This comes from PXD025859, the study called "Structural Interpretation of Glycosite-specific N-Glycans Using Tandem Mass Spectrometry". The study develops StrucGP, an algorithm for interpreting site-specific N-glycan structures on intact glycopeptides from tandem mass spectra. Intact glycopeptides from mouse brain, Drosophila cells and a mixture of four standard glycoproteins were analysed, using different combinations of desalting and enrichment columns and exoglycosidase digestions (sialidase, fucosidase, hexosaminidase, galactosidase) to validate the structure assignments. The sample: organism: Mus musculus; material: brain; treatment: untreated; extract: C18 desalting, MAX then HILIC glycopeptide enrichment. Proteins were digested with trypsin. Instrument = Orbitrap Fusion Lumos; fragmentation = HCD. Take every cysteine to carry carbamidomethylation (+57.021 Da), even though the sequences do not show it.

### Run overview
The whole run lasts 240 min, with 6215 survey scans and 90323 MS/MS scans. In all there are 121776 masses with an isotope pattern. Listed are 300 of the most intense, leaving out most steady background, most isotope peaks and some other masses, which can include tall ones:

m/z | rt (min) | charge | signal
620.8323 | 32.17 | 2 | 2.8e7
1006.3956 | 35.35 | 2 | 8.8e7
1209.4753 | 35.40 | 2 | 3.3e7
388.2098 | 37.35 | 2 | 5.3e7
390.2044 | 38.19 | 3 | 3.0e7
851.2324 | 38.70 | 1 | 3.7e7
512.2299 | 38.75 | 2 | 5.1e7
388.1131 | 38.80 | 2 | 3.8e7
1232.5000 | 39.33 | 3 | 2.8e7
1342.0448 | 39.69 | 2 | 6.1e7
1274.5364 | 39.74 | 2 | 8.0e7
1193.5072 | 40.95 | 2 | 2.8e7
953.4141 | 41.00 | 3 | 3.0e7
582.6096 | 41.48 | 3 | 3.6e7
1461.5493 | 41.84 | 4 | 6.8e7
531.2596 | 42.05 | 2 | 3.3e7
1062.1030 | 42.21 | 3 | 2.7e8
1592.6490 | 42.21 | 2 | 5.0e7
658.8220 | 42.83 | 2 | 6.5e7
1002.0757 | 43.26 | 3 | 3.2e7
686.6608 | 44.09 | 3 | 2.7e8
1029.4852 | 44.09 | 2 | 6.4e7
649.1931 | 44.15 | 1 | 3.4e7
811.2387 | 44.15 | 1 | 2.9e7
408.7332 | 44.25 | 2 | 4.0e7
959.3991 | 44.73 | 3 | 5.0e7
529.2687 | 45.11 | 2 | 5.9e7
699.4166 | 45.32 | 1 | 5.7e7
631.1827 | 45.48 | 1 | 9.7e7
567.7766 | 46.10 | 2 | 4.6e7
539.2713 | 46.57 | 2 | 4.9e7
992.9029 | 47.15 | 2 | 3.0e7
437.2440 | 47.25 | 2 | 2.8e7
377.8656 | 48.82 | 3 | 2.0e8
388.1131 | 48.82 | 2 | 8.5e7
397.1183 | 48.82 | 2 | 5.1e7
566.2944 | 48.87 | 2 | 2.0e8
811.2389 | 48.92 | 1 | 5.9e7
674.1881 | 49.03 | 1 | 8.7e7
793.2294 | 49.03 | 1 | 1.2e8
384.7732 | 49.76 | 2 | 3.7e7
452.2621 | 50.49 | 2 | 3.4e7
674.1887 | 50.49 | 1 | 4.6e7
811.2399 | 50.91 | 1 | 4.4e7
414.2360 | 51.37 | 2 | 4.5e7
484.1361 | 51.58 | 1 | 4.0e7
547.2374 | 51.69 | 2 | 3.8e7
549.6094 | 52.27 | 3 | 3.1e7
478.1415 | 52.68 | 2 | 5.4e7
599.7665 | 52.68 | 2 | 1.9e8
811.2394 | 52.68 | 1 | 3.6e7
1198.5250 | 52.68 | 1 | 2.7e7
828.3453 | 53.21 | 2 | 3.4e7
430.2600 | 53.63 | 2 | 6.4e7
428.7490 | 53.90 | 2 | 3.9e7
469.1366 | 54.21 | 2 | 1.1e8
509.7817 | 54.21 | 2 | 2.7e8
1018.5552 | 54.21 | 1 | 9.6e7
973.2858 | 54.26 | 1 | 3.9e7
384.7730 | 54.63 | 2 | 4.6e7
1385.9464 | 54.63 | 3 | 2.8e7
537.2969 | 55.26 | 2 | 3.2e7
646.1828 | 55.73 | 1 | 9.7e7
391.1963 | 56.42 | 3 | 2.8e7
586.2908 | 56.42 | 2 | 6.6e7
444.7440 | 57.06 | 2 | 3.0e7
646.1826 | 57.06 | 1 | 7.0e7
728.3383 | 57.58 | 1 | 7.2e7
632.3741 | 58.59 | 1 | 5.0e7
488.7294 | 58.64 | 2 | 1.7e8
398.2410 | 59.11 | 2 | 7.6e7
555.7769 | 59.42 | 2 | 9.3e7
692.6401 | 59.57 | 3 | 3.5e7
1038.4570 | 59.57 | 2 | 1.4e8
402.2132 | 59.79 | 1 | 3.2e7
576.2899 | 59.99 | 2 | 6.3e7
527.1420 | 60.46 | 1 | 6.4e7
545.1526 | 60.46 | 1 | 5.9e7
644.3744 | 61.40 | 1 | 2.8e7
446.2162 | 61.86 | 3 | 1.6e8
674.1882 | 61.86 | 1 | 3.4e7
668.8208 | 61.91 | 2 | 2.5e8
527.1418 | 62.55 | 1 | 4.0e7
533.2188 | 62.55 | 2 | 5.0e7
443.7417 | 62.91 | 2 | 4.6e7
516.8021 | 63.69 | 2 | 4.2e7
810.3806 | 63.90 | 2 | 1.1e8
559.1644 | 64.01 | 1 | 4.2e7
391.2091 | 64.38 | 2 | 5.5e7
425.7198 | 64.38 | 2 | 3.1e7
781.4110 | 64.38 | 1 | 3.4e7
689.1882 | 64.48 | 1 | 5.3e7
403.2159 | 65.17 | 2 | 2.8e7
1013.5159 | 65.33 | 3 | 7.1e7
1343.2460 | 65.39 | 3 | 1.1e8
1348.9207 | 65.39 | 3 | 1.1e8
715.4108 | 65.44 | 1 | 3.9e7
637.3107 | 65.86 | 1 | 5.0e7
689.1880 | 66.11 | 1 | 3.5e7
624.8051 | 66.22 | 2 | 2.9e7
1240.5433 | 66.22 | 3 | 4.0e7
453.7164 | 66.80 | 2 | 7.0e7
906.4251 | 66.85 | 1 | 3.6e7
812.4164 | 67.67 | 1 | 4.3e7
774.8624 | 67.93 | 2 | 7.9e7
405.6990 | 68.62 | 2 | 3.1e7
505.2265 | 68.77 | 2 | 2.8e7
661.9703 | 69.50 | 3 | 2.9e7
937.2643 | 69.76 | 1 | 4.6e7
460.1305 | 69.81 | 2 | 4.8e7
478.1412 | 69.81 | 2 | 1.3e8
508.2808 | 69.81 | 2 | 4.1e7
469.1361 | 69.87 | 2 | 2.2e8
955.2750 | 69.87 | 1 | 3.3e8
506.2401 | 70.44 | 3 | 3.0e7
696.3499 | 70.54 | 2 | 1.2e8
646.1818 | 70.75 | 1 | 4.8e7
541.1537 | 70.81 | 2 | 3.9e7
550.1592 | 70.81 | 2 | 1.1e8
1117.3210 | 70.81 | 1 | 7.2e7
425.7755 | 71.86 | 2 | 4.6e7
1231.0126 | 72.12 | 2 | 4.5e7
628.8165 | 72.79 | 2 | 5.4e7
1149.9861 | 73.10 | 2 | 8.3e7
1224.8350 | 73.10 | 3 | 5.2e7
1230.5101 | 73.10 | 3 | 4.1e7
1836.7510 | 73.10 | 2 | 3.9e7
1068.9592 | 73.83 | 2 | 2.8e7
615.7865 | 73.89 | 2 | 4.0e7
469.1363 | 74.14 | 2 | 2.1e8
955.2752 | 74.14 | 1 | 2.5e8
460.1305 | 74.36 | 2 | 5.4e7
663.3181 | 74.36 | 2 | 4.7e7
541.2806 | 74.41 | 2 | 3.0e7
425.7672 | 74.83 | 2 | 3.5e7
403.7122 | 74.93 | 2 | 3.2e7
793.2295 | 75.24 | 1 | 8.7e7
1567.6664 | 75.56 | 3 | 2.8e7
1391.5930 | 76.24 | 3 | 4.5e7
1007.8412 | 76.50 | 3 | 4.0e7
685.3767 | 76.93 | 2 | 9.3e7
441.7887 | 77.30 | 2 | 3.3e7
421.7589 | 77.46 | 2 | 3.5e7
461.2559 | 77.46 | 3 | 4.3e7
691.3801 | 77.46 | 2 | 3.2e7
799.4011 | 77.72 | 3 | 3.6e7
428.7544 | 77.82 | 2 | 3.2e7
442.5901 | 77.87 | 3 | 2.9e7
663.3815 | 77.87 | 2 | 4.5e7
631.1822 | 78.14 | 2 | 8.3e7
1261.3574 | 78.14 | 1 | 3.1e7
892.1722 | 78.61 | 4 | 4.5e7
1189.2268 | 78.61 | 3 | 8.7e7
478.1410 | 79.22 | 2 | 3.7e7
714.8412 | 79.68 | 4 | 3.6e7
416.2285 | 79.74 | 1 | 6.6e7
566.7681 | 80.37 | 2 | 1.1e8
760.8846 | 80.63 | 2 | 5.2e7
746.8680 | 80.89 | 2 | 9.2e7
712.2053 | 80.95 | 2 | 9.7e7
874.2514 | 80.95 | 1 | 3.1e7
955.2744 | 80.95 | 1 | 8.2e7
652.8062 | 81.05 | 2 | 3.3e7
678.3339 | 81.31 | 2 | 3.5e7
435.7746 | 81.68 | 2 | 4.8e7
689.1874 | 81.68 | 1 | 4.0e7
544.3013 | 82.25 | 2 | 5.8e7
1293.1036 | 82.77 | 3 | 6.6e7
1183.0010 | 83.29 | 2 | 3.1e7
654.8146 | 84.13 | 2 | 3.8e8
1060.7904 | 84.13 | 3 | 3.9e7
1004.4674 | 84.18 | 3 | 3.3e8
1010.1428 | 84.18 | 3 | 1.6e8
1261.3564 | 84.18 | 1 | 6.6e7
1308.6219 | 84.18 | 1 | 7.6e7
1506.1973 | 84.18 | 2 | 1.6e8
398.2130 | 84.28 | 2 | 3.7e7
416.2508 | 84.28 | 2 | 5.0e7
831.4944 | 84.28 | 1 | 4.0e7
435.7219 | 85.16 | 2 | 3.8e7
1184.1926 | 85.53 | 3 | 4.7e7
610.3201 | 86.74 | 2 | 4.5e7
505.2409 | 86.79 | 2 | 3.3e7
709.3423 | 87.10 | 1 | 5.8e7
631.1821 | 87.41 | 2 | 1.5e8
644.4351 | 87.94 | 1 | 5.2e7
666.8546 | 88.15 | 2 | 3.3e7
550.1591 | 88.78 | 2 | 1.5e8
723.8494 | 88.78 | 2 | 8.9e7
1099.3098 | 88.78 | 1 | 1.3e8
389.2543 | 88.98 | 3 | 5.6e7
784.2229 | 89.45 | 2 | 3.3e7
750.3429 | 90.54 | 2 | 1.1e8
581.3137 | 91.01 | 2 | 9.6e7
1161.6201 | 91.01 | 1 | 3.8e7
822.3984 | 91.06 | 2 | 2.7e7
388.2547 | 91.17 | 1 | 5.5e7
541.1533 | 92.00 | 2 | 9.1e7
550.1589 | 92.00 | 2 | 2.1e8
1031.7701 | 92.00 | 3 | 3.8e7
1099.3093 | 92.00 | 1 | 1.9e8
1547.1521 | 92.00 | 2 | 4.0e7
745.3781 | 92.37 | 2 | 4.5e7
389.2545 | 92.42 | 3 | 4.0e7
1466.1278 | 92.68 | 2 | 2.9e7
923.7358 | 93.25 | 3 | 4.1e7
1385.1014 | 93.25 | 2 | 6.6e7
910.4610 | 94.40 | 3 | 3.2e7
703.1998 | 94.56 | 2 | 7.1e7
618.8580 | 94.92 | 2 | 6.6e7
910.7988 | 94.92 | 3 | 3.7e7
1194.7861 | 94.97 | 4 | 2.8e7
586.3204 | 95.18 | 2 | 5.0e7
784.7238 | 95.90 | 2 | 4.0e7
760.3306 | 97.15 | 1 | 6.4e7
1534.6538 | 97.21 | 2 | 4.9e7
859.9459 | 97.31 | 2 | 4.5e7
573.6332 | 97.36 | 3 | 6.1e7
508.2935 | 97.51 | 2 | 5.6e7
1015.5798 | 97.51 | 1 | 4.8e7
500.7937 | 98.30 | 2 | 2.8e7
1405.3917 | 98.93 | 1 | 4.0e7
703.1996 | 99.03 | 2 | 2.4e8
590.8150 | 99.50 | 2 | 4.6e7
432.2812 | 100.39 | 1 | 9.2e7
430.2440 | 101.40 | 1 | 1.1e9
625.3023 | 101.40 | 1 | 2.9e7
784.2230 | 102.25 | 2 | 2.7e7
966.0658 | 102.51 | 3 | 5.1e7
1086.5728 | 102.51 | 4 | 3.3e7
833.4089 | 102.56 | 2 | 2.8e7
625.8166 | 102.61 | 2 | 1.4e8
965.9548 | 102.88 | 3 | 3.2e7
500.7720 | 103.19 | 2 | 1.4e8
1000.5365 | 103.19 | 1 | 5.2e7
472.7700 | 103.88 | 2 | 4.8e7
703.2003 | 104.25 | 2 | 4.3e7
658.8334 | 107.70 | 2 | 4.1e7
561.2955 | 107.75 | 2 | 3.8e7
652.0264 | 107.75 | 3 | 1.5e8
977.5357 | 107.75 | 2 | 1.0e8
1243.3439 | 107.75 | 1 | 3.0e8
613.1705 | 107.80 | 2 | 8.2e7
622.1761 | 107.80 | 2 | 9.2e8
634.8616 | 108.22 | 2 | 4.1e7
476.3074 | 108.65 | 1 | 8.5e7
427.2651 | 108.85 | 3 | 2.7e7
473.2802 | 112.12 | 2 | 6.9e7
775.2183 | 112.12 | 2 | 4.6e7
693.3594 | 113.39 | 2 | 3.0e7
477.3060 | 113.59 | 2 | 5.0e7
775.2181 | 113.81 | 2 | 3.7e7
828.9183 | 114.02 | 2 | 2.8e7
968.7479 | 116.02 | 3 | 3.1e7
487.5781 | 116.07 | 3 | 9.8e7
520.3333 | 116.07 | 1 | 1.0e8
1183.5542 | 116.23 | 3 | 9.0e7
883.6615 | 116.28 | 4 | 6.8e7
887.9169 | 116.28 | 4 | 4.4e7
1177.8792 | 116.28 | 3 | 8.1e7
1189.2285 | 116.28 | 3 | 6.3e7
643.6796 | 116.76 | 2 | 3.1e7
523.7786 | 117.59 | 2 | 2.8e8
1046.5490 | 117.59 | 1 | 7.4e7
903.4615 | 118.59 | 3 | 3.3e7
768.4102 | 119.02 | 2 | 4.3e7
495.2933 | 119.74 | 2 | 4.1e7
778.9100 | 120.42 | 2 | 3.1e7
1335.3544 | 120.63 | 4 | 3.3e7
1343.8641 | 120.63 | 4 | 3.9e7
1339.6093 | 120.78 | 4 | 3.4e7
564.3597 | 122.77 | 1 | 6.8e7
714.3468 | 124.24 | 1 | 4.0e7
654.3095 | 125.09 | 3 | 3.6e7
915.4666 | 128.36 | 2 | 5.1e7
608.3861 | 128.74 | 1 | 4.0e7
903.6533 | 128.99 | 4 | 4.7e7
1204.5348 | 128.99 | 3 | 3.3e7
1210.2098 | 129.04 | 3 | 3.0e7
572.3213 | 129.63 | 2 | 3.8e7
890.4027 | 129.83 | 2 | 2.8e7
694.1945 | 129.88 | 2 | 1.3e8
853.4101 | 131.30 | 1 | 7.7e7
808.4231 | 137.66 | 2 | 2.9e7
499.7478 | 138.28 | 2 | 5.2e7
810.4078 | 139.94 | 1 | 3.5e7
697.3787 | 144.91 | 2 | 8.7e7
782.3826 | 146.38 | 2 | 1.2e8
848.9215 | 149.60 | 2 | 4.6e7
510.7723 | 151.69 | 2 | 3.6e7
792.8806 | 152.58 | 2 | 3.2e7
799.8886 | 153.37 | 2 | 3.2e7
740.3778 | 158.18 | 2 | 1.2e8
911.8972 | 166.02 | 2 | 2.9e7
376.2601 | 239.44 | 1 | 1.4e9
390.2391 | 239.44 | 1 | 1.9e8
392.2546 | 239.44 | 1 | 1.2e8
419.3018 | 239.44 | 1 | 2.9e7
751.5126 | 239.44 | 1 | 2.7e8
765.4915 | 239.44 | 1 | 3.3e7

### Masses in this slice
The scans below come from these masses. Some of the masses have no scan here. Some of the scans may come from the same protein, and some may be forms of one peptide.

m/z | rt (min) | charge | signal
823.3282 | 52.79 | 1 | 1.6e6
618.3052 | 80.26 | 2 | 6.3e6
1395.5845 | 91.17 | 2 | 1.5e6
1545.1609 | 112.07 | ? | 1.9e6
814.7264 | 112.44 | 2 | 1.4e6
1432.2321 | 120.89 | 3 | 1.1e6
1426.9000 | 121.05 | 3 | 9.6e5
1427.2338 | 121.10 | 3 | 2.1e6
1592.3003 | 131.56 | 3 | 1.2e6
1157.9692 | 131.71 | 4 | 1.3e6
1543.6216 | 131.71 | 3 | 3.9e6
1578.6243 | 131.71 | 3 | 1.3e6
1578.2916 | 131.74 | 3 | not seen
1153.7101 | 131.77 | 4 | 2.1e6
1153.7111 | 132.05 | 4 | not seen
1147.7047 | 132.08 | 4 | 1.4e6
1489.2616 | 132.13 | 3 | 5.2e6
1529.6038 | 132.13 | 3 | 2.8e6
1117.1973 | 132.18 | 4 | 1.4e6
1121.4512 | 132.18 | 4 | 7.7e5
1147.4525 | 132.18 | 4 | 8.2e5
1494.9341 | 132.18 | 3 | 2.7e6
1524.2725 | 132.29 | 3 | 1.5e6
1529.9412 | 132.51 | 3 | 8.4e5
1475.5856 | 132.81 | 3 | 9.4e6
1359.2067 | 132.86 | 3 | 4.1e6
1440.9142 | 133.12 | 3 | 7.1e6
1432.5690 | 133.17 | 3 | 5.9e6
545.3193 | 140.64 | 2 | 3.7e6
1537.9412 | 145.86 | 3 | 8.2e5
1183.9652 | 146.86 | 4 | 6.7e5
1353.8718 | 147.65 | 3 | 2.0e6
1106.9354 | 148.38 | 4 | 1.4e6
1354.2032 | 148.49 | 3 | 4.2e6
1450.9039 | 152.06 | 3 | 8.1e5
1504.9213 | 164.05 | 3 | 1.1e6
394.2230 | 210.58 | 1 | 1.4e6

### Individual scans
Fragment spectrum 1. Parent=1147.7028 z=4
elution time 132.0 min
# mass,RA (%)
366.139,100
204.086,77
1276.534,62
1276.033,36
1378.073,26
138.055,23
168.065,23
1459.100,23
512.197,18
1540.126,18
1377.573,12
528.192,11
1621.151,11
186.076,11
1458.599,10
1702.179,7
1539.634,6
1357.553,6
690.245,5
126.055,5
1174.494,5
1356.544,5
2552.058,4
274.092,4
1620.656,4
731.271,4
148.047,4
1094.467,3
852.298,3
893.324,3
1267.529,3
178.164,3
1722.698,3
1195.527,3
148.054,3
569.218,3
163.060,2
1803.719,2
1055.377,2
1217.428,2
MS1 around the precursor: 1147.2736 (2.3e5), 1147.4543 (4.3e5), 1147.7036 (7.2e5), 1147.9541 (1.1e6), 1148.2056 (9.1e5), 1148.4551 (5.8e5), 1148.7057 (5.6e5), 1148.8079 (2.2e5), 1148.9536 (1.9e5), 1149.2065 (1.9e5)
First choice: unassigned

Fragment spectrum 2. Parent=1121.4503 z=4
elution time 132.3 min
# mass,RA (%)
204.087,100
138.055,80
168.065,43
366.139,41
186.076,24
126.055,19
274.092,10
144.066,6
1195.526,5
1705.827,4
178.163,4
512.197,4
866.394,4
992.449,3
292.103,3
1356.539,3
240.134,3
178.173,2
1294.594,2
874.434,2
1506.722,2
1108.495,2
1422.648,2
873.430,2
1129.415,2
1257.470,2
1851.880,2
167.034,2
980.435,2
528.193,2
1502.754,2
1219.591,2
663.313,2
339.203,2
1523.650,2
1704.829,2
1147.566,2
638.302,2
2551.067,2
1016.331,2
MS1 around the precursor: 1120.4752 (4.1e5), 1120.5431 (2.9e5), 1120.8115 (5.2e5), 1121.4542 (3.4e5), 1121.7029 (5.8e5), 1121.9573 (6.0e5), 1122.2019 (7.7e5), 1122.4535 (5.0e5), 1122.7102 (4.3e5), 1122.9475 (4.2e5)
First choice: no reliable match

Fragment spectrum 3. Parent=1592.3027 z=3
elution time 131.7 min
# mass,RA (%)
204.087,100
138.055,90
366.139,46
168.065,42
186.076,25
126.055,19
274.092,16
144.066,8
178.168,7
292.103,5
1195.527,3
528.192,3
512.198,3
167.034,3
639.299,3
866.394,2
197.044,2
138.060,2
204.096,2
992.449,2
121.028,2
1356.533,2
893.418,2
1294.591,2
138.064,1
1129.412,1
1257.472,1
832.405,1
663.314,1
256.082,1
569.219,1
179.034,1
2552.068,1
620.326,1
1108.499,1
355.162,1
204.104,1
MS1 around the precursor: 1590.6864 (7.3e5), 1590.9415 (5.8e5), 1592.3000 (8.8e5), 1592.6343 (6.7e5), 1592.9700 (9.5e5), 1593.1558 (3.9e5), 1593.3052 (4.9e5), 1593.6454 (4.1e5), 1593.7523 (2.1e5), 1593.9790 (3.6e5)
First choice: no peptide assigned

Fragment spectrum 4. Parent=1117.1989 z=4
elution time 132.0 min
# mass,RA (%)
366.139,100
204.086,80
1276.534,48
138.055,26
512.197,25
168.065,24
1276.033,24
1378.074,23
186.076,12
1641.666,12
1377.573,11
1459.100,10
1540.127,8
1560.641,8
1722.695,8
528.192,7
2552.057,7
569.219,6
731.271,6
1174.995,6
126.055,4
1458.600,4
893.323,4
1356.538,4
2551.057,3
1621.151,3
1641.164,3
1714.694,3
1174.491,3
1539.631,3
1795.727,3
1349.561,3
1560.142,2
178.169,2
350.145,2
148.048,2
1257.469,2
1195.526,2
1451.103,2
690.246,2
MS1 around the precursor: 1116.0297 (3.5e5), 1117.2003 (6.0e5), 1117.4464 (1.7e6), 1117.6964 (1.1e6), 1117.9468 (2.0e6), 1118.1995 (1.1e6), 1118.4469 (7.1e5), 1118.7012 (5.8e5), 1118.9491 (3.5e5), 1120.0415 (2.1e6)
First choice: unknown

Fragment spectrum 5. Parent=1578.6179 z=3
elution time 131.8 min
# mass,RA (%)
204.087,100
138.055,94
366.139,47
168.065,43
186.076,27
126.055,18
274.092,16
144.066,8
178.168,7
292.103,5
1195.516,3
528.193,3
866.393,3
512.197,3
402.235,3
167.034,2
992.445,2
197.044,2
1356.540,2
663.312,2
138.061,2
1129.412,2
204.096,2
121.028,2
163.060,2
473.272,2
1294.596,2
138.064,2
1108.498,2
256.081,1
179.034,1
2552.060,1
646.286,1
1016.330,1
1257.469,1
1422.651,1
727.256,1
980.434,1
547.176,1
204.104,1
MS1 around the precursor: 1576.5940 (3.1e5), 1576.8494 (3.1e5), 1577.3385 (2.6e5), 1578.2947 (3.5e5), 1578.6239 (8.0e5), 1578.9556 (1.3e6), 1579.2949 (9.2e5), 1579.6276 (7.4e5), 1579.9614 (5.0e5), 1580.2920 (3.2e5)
First choice: none found

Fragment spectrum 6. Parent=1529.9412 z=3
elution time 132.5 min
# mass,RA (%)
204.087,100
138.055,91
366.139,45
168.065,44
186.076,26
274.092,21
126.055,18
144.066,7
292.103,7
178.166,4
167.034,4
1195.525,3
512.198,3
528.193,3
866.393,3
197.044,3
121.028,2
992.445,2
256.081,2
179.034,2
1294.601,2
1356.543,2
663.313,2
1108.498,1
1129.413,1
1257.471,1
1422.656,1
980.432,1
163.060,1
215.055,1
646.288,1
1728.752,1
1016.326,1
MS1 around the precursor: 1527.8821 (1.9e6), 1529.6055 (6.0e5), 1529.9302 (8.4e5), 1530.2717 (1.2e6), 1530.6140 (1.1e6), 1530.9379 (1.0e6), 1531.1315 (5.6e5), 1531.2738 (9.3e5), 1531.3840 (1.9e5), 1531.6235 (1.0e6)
First choice: no peptide assigned

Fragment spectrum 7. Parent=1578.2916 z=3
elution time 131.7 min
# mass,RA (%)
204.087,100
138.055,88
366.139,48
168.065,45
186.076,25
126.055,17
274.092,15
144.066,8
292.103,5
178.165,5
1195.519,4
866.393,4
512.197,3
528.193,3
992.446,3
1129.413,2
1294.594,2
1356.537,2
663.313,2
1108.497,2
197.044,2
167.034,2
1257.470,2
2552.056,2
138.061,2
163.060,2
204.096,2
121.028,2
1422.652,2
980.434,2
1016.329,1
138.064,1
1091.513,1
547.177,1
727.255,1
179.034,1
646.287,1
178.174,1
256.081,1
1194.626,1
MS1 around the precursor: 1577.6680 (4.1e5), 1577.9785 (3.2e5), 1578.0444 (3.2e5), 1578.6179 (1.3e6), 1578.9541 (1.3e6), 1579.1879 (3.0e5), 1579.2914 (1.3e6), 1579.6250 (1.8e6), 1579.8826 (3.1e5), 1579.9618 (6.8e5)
First choice: no peptide assigned

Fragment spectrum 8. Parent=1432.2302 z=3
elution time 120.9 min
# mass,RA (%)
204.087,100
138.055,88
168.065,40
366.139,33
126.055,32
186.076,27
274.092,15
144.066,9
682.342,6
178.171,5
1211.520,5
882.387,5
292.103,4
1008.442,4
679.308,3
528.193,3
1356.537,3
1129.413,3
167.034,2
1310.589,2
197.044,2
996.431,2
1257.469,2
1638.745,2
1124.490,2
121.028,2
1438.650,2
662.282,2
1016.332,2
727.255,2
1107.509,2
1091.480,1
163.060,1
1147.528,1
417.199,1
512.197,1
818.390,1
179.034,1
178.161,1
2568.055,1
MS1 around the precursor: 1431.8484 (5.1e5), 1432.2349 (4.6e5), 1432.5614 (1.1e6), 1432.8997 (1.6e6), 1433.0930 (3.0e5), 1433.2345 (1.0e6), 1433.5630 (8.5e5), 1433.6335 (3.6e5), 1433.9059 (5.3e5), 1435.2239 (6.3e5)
First choice: no confident match

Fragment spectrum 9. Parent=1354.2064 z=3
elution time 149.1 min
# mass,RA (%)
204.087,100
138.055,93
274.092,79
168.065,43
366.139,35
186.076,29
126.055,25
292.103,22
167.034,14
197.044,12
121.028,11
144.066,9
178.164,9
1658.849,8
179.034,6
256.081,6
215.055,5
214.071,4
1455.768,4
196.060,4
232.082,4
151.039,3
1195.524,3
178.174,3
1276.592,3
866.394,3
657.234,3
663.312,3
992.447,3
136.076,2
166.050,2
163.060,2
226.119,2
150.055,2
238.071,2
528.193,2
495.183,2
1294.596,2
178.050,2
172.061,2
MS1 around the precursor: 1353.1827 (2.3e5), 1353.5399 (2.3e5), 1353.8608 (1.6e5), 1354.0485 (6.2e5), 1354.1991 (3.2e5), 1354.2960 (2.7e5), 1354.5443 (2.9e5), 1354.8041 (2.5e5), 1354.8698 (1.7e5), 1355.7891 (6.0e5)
First choice: unidentified

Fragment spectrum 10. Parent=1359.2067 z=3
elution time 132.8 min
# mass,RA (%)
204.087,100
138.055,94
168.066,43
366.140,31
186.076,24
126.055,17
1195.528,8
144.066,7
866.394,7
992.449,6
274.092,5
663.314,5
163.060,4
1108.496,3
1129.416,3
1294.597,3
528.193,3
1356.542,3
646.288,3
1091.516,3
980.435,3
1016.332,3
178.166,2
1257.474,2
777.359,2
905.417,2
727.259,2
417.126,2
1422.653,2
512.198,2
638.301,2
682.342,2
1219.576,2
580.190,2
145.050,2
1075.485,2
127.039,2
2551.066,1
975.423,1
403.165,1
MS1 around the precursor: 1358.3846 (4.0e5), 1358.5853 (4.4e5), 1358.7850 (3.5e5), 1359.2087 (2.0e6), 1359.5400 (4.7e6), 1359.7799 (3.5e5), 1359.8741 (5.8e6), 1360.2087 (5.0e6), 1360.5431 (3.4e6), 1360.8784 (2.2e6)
First choice: no reliable match

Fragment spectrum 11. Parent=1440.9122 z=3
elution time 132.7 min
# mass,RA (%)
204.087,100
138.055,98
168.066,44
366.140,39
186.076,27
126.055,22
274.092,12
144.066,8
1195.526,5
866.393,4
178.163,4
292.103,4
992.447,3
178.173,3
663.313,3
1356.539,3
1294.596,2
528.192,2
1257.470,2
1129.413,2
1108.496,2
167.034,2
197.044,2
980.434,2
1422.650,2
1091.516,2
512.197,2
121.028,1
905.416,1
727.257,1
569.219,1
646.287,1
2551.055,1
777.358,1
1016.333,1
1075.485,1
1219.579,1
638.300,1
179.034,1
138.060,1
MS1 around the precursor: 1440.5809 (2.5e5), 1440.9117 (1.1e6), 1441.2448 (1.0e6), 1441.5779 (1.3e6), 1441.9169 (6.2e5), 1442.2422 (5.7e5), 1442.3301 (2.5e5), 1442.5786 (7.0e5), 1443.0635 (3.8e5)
First choice: none found

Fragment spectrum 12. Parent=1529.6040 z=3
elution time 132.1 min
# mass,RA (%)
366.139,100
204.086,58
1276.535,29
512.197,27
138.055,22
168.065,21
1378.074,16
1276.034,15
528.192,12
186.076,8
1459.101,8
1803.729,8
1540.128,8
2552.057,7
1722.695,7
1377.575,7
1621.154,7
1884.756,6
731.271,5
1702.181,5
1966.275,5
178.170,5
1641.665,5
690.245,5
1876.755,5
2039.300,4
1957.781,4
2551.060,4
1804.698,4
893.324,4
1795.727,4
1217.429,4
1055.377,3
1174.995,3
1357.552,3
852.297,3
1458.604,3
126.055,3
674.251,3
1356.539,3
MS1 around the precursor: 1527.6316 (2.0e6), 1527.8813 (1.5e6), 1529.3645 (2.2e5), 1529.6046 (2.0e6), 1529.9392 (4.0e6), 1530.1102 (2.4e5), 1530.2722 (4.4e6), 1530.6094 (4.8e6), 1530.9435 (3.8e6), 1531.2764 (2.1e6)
First choice: not identified

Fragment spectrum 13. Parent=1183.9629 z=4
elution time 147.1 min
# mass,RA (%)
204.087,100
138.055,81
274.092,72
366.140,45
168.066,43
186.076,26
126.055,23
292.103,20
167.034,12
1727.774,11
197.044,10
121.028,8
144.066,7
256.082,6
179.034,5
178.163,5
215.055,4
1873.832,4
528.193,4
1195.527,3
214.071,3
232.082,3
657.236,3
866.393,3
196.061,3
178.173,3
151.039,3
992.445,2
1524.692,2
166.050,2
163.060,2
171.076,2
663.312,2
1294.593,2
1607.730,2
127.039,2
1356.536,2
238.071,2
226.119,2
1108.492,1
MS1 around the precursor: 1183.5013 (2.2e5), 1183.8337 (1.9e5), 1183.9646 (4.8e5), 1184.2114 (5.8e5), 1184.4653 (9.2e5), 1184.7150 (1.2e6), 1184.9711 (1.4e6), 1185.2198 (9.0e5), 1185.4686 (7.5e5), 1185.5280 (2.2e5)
First choice: unknown

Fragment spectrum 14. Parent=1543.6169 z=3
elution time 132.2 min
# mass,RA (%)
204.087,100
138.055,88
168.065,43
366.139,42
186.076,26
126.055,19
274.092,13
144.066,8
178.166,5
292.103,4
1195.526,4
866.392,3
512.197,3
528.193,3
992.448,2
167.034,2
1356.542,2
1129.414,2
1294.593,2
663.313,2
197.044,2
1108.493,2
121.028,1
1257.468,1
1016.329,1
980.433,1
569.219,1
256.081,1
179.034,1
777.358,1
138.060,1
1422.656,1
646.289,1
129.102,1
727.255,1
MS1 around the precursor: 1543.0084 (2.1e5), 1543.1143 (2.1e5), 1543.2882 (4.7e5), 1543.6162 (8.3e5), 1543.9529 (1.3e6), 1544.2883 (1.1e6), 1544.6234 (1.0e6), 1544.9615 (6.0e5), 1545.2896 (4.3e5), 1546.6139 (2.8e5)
First choice: not identified

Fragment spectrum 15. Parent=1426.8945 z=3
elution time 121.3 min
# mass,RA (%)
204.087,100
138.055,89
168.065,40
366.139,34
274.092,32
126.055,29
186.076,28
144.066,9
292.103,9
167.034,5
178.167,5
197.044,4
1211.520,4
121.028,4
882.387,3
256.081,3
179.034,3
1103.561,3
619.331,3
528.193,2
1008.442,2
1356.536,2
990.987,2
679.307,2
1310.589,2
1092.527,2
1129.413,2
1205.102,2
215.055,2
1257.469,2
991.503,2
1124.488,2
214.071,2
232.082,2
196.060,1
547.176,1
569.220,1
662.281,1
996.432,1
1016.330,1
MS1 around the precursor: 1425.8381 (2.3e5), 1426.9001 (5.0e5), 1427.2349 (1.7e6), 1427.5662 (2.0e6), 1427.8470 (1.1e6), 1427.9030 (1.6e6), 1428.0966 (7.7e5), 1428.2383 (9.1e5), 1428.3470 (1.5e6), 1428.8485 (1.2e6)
First choice: no reliable match

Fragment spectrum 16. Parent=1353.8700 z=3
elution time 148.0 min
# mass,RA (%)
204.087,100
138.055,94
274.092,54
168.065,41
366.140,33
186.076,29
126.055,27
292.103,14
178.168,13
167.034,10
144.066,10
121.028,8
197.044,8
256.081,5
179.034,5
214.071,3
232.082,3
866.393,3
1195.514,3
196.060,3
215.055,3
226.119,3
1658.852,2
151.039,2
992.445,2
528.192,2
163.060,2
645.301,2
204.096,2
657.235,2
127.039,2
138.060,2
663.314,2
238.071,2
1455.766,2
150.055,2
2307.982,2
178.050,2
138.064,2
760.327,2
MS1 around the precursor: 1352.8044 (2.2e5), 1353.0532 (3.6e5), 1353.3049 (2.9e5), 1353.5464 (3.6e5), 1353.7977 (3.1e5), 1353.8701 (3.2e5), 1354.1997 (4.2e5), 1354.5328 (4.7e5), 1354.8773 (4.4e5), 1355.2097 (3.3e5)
First choice: unassigned

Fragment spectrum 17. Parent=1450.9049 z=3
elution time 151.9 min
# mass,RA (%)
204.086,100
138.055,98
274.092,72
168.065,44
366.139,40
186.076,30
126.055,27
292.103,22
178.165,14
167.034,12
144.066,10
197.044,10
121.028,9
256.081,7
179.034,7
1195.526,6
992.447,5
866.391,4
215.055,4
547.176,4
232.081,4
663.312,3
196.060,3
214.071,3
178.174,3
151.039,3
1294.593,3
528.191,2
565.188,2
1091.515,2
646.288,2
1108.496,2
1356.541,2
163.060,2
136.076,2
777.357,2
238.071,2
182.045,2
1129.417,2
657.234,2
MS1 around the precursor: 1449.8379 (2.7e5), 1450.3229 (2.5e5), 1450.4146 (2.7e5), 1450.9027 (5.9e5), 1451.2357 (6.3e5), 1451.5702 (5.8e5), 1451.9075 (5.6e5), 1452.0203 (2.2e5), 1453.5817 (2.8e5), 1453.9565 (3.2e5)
First choice: no reliable match

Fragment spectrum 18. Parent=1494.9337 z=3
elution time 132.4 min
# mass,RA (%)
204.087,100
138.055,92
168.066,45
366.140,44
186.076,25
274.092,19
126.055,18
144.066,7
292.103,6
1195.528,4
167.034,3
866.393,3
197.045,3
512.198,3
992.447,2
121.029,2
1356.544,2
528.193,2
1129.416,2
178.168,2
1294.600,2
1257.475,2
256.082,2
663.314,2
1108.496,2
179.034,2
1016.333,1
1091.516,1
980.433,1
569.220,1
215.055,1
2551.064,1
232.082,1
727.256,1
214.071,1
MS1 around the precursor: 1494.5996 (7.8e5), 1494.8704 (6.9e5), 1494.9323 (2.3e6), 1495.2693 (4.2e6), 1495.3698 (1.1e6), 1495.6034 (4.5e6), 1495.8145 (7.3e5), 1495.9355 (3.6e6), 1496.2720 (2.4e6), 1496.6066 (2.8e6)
First choice: unidentified

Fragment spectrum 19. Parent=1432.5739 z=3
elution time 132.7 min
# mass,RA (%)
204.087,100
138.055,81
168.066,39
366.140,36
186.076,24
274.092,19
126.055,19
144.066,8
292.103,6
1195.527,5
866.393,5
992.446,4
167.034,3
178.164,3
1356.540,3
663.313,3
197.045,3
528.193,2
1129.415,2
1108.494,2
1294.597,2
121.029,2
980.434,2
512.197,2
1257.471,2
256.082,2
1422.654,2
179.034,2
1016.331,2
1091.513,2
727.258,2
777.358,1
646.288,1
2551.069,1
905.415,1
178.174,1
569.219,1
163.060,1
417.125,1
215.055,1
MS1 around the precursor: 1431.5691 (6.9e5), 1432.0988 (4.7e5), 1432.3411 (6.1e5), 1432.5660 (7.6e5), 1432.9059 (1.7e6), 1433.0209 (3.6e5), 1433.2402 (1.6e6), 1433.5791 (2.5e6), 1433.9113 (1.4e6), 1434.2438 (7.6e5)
First choice: no peptide assigned

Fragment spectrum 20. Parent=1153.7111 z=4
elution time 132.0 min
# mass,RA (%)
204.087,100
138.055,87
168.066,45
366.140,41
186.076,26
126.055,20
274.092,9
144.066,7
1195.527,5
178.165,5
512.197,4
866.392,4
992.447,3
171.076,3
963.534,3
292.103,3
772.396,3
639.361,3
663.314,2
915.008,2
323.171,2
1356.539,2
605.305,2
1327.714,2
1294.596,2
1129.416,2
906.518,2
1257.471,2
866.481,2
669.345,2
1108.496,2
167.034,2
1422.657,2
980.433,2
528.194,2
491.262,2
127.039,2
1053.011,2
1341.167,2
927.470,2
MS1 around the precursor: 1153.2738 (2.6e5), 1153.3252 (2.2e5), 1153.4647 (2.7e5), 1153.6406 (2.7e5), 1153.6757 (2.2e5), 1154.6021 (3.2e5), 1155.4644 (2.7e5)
First choice: no confident match

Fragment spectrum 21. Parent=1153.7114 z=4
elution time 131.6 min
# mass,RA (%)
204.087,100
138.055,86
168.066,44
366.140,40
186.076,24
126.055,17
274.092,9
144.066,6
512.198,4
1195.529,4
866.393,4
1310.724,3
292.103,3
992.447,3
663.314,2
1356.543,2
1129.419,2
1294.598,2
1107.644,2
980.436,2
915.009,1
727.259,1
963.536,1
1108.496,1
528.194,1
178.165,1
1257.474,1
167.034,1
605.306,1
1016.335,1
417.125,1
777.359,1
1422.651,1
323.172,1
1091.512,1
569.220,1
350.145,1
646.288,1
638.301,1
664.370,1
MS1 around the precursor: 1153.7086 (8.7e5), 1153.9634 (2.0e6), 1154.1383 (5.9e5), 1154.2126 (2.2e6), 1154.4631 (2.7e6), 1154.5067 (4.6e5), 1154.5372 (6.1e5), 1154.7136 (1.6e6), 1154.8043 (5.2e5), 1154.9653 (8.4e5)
First choice: no confident match

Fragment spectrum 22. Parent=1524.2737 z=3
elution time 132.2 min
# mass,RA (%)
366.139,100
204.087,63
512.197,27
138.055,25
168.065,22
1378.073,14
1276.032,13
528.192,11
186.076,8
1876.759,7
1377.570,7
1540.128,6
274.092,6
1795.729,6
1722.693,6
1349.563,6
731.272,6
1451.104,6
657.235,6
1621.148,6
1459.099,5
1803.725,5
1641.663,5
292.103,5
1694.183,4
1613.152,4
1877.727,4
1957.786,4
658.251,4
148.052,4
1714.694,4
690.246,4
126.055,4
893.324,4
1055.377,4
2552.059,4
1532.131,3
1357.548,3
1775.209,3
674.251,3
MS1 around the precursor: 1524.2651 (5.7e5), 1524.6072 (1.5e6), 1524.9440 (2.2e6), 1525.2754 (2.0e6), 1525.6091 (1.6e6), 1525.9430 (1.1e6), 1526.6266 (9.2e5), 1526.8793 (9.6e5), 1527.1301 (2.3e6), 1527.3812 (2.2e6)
First choice: unknown

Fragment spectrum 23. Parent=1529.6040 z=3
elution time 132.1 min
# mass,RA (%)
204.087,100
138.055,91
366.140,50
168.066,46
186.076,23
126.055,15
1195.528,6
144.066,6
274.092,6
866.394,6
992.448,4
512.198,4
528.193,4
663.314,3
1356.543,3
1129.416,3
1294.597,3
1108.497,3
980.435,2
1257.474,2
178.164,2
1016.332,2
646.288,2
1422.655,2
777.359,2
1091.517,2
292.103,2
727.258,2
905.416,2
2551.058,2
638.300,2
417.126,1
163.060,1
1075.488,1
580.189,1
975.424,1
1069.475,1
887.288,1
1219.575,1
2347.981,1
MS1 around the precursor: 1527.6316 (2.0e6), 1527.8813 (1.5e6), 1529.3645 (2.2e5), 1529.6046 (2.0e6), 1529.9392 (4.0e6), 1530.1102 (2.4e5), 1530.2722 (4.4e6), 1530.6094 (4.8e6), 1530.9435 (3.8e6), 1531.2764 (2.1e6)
First choice: DEGDYFCELQVSGANPMSSNK with an N-glycan of about 2239 Da, composition not settled
Confidence: good, 90%
From: Thy-1 membrane glycoprotein (Thy1, P01831)
Interpreted peaks: 138.055 = HexNAc fragment, 144.066 = HexNAc fragment, 168.066 = HexNAc-2H2O, 186.076 = HexNAc-H2O, 204.087 = HexNAc, 366.140 = HexHexNAc, 417.126 = b4, 512.198 = HexHexNAcFuc, 528.193 = Hex2HexNAc, 580.189 = b5, 646.288 = y6-NH3, 663.314 = y6, 727.258 = b6, 777.359 = y7, 887.288 = b7, 905.416 = y9, 975.424 = y10-NH3, 992.448 = y10, 1016.332 = b8, 1091.517 = y11, 1129.416 = b9, 1219.575 = y12, 1257.474 = b10, 1356.543 = b11, 2347.981 = Y0, 2551.058 = Y1

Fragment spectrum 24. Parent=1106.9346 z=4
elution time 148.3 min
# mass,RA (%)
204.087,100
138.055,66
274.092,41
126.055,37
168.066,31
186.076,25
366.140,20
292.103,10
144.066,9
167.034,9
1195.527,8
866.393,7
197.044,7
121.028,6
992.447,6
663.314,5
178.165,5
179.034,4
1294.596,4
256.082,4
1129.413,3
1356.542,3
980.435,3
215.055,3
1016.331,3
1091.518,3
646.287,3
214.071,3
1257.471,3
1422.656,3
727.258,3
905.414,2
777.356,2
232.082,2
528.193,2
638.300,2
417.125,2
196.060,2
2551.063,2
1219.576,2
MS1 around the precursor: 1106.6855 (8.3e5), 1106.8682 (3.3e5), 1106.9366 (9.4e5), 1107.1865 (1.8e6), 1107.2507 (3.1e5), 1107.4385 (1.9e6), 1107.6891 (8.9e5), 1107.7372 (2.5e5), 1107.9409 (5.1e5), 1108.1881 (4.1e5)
First choice: no reliable match

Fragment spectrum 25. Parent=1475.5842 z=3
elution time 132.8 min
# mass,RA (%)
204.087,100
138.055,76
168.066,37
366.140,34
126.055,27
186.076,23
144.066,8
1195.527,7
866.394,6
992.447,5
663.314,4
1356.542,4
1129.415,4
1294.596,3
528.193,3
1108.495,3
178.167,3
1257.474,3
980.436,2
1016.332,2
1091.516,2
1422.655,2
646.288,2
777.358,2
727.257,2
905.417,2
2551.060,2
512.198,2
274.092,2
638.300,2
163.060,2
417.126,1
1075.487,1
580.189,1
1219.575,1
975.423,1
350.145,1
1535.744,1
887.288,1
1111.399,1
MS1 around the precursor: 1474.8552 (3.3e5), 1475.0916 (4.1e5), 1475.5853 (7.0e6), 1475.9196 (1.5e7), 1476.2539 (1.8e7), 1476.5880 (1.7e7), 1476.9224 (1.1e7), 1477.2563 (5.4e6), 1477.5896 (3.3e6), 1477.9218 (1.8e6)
First choice: unidentified

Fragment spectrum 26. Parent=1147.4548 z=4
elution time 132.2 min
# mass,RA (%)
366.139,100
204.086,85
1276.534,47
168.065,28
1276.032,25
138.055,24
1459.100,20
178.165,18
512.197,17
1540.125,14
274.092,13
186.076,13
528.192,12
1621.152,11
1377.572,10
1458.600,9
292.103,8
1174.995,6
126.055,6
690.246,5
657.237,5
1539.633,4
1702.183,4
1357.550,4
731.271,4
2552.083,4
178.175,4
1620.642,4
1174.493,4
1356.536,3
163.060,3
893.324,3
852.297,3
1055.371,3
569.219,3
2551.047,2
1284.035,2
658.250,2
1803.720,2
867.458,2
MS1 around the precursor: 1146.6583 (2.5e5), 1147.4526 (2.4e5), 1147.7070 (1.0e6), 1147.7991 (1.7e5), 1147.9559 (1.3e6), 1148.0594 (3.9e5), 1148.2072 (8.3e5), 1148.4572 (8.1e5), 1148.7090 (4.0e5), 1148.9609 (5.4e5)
First choice: unknown

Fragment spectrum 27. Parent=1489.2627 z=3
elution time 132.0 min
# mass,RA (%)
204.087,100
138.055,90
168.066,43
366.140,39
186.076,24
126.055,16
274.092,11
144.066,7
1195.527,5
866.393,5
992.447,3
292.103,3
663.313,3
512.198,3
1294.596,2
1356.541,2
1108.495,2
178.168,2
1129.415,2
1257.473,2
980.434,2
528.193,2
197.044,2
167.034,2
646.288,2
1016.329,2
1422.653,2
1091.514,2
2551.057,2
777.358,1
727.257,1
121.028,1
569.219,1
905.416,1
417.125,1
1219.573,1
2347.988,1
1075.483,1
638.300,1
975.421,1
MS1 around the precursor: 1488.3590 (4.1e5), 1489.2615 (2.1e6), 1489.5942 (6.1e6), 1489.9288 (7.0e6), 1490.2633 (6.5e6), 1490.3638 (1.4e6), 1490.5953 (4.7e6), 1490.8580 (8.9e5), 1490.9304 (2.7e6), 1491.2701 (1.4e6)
First choice: DEGDYFCELQVSGANPMSSNK with an N-glycan of about 2118 Da, composition not settled
Confidence: good, 90%
From: Thy-1 membrane glycoprotein (Thy1, P01831)
Interpreted peaks: 138.055 = HexNAc fragment, 144.066 = HexNAc fragment, 168.066 = HexNAc-2H2O, 186.076 = HexNAc-H2O, 204.087 = HexNAc, 366.140 = HexHexNAc, 417.125 = b4, 512.198 = HexHexNAcFuc, 528.193 = Hex2HexNAc, 646.288 = y6-NH3, 663.313 = y6, 727.257 = b6, 777.358 = y7, 905.416 = y9, 975.421 = y10-NH3, 992.447 = y10, 1016.329 = b8, 1091.514 = y11, 1129.415 = b9, 1219.573 = y12, 1257.473 = b10, 1356.541 = b11, 2347.988 = Y0, 2551.057 = Y1

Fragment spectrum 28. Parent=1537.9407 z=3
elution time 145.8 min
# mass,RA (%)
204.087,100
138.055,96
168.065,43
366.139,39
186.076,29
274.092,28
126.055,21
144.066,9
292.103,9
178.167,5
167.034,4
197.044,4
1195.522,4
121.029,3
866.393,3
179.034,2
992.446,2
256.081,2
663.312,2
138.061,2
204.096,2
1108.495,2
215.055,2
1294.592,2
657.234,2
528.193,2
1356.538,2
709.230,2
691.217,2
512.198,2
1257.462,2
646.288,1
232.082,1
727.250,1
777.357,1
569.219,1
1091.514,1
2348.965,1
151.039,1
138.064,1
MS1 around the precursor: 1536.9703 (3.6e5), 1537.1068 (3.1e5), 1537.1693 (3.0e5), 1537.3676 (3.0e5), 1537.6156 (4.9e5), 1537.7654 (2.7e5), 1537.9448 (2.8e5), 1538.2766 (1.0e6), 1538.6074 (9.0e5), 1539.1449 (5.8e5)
First choice: no reliable match

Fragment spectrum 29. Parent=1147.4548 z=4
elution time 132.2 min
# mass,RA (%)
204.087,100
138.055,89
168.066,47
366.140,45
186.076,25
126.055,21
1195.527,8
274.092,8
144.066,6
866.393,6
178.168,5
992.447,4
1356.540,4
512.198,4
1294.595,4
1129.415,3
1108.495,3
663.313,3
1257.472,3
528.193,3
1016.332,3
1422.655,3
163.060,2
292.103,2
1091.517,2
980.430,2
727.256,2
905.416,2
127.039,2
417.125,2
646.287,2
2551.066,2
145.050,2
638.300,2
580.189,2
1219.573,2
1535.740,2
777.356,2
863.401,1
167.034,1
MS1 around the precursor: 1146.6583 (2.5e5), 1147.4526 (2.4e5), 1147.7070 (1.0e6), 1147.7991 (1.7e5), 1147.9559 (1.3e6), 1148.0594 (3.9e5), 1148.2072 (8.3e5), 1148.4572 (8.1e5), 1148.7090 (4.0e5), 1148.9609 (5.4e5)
First choice: not identified

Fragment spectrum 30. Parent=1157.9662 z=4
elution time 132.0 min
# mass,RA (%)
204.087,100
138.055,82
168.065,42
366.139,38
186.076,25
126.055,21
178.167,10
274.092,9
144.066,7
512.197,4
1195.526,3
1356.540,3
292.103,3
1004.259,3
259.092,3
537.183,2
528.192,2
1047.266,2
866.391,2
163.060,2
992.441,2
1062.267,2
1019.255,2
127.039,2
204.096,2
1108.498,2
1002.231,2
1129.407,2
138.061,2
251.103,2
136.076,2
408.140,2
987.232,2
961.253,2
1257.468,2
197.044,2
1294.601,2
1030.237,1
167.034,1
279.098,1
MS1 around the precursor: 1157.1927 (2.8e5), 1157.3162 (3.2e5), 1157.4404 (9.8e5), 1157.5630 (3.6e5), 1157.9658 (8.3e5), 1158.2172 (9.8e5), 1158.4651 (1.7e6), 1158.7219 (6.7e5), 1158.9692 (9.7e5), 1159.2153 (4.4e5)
First choice: not identified

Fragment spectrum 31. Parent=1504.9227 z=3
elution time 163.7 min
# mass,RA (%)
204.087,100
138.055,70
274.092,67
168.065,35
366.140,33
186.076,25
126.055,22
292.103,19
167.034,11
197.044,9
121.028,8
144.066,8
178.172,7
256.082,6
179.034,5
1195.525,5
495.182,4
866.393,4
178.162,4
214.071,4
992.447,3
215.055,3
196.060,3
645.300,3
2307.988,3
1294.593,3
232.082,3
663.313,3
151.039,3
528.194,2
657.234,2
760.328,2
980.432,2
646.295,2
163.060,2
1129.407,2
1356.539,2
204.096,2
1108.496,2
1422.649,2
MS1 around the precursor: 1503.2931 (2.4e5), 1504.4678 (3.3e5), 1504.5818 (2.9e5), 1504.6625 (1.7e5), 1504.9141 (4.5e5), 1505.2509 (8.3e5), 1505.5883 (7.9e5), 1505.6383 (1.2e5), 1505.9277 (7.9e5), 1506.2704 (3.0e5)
First choice: unidentified

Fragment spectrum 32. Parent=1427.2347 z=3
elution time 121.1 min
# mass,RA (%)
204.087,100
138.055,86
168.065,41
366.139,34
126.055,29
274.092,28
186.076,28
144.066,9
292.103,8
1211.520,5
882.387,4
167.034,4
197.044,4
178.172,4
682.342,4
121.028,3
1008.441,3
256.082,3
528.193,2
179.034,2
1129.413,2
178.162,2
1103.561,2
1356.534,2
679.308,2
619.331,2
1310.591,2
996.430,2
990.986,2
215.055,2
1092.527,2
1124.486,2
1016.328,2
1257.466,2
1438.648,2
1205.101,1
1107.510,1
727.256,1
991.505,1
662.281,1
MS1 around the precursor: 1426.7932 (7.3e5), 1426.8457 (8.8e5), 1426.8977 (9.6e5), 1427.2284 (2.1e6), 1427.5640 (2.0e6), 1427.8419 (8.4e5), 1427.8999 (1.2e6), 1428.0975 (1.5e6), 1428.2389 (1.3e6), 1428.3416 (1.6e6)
First choice: unknown

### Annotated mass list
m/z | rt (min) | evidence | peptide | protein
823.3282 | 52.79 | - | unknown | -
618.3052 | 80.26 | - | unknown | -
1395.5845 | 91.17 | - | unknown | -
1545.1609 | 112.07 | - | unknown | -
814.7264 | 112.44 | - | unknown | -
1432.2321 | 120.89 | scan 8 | unknown | -
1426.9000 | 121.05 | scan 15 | unknown | -
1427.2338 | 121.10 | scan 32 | unknown | -
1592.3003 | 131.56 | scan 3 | unknown | -
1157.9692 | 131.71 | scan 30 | unknown | -
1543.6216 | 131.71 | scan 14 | unknown | -
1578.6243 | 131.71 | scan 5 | unknown | -
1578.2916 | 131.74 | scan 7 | unknown | -
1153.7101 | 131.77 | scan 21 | unknown | -
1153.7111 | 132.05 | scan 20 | unknown | -
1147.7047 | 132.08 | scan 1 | unknown | -
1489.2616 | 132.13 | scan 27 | DEGDYFCELQVSGANPMSSNK plus an N-glycan near 2118 Da; its composition is open | Thy1
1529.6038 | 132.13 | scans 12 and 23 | DEGDYFCELQVSGANPMSSNK carrying about 2239 Da of N-glycan of unsettled composition | Thy1
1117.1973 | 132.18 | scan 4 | unknown | -
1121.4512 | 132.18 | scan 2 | unknown | -
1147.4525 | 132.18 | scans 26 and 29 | unknown | -
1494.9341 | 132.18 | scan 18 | unknown | -
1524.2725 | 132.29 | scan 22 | unknown | -
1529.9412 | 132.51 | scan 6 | unknown | -
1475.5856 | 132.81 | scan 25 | unknown | -
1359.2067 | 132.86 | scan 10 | unknown | -
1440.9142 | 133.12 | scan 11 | unknown | -
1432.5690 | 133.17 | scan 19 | unknown | -
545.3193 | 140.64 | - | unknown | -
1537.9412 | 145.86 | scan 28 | unknown | -
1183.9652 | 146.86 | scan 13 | unknown | -
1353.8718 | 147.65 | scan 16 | unknown | -
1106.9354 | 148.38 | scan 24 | unknown | -
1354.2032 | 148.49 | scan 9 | unknown | -
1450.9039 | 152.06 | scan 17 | unknown | -
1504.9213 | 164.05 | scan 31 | unknown | -
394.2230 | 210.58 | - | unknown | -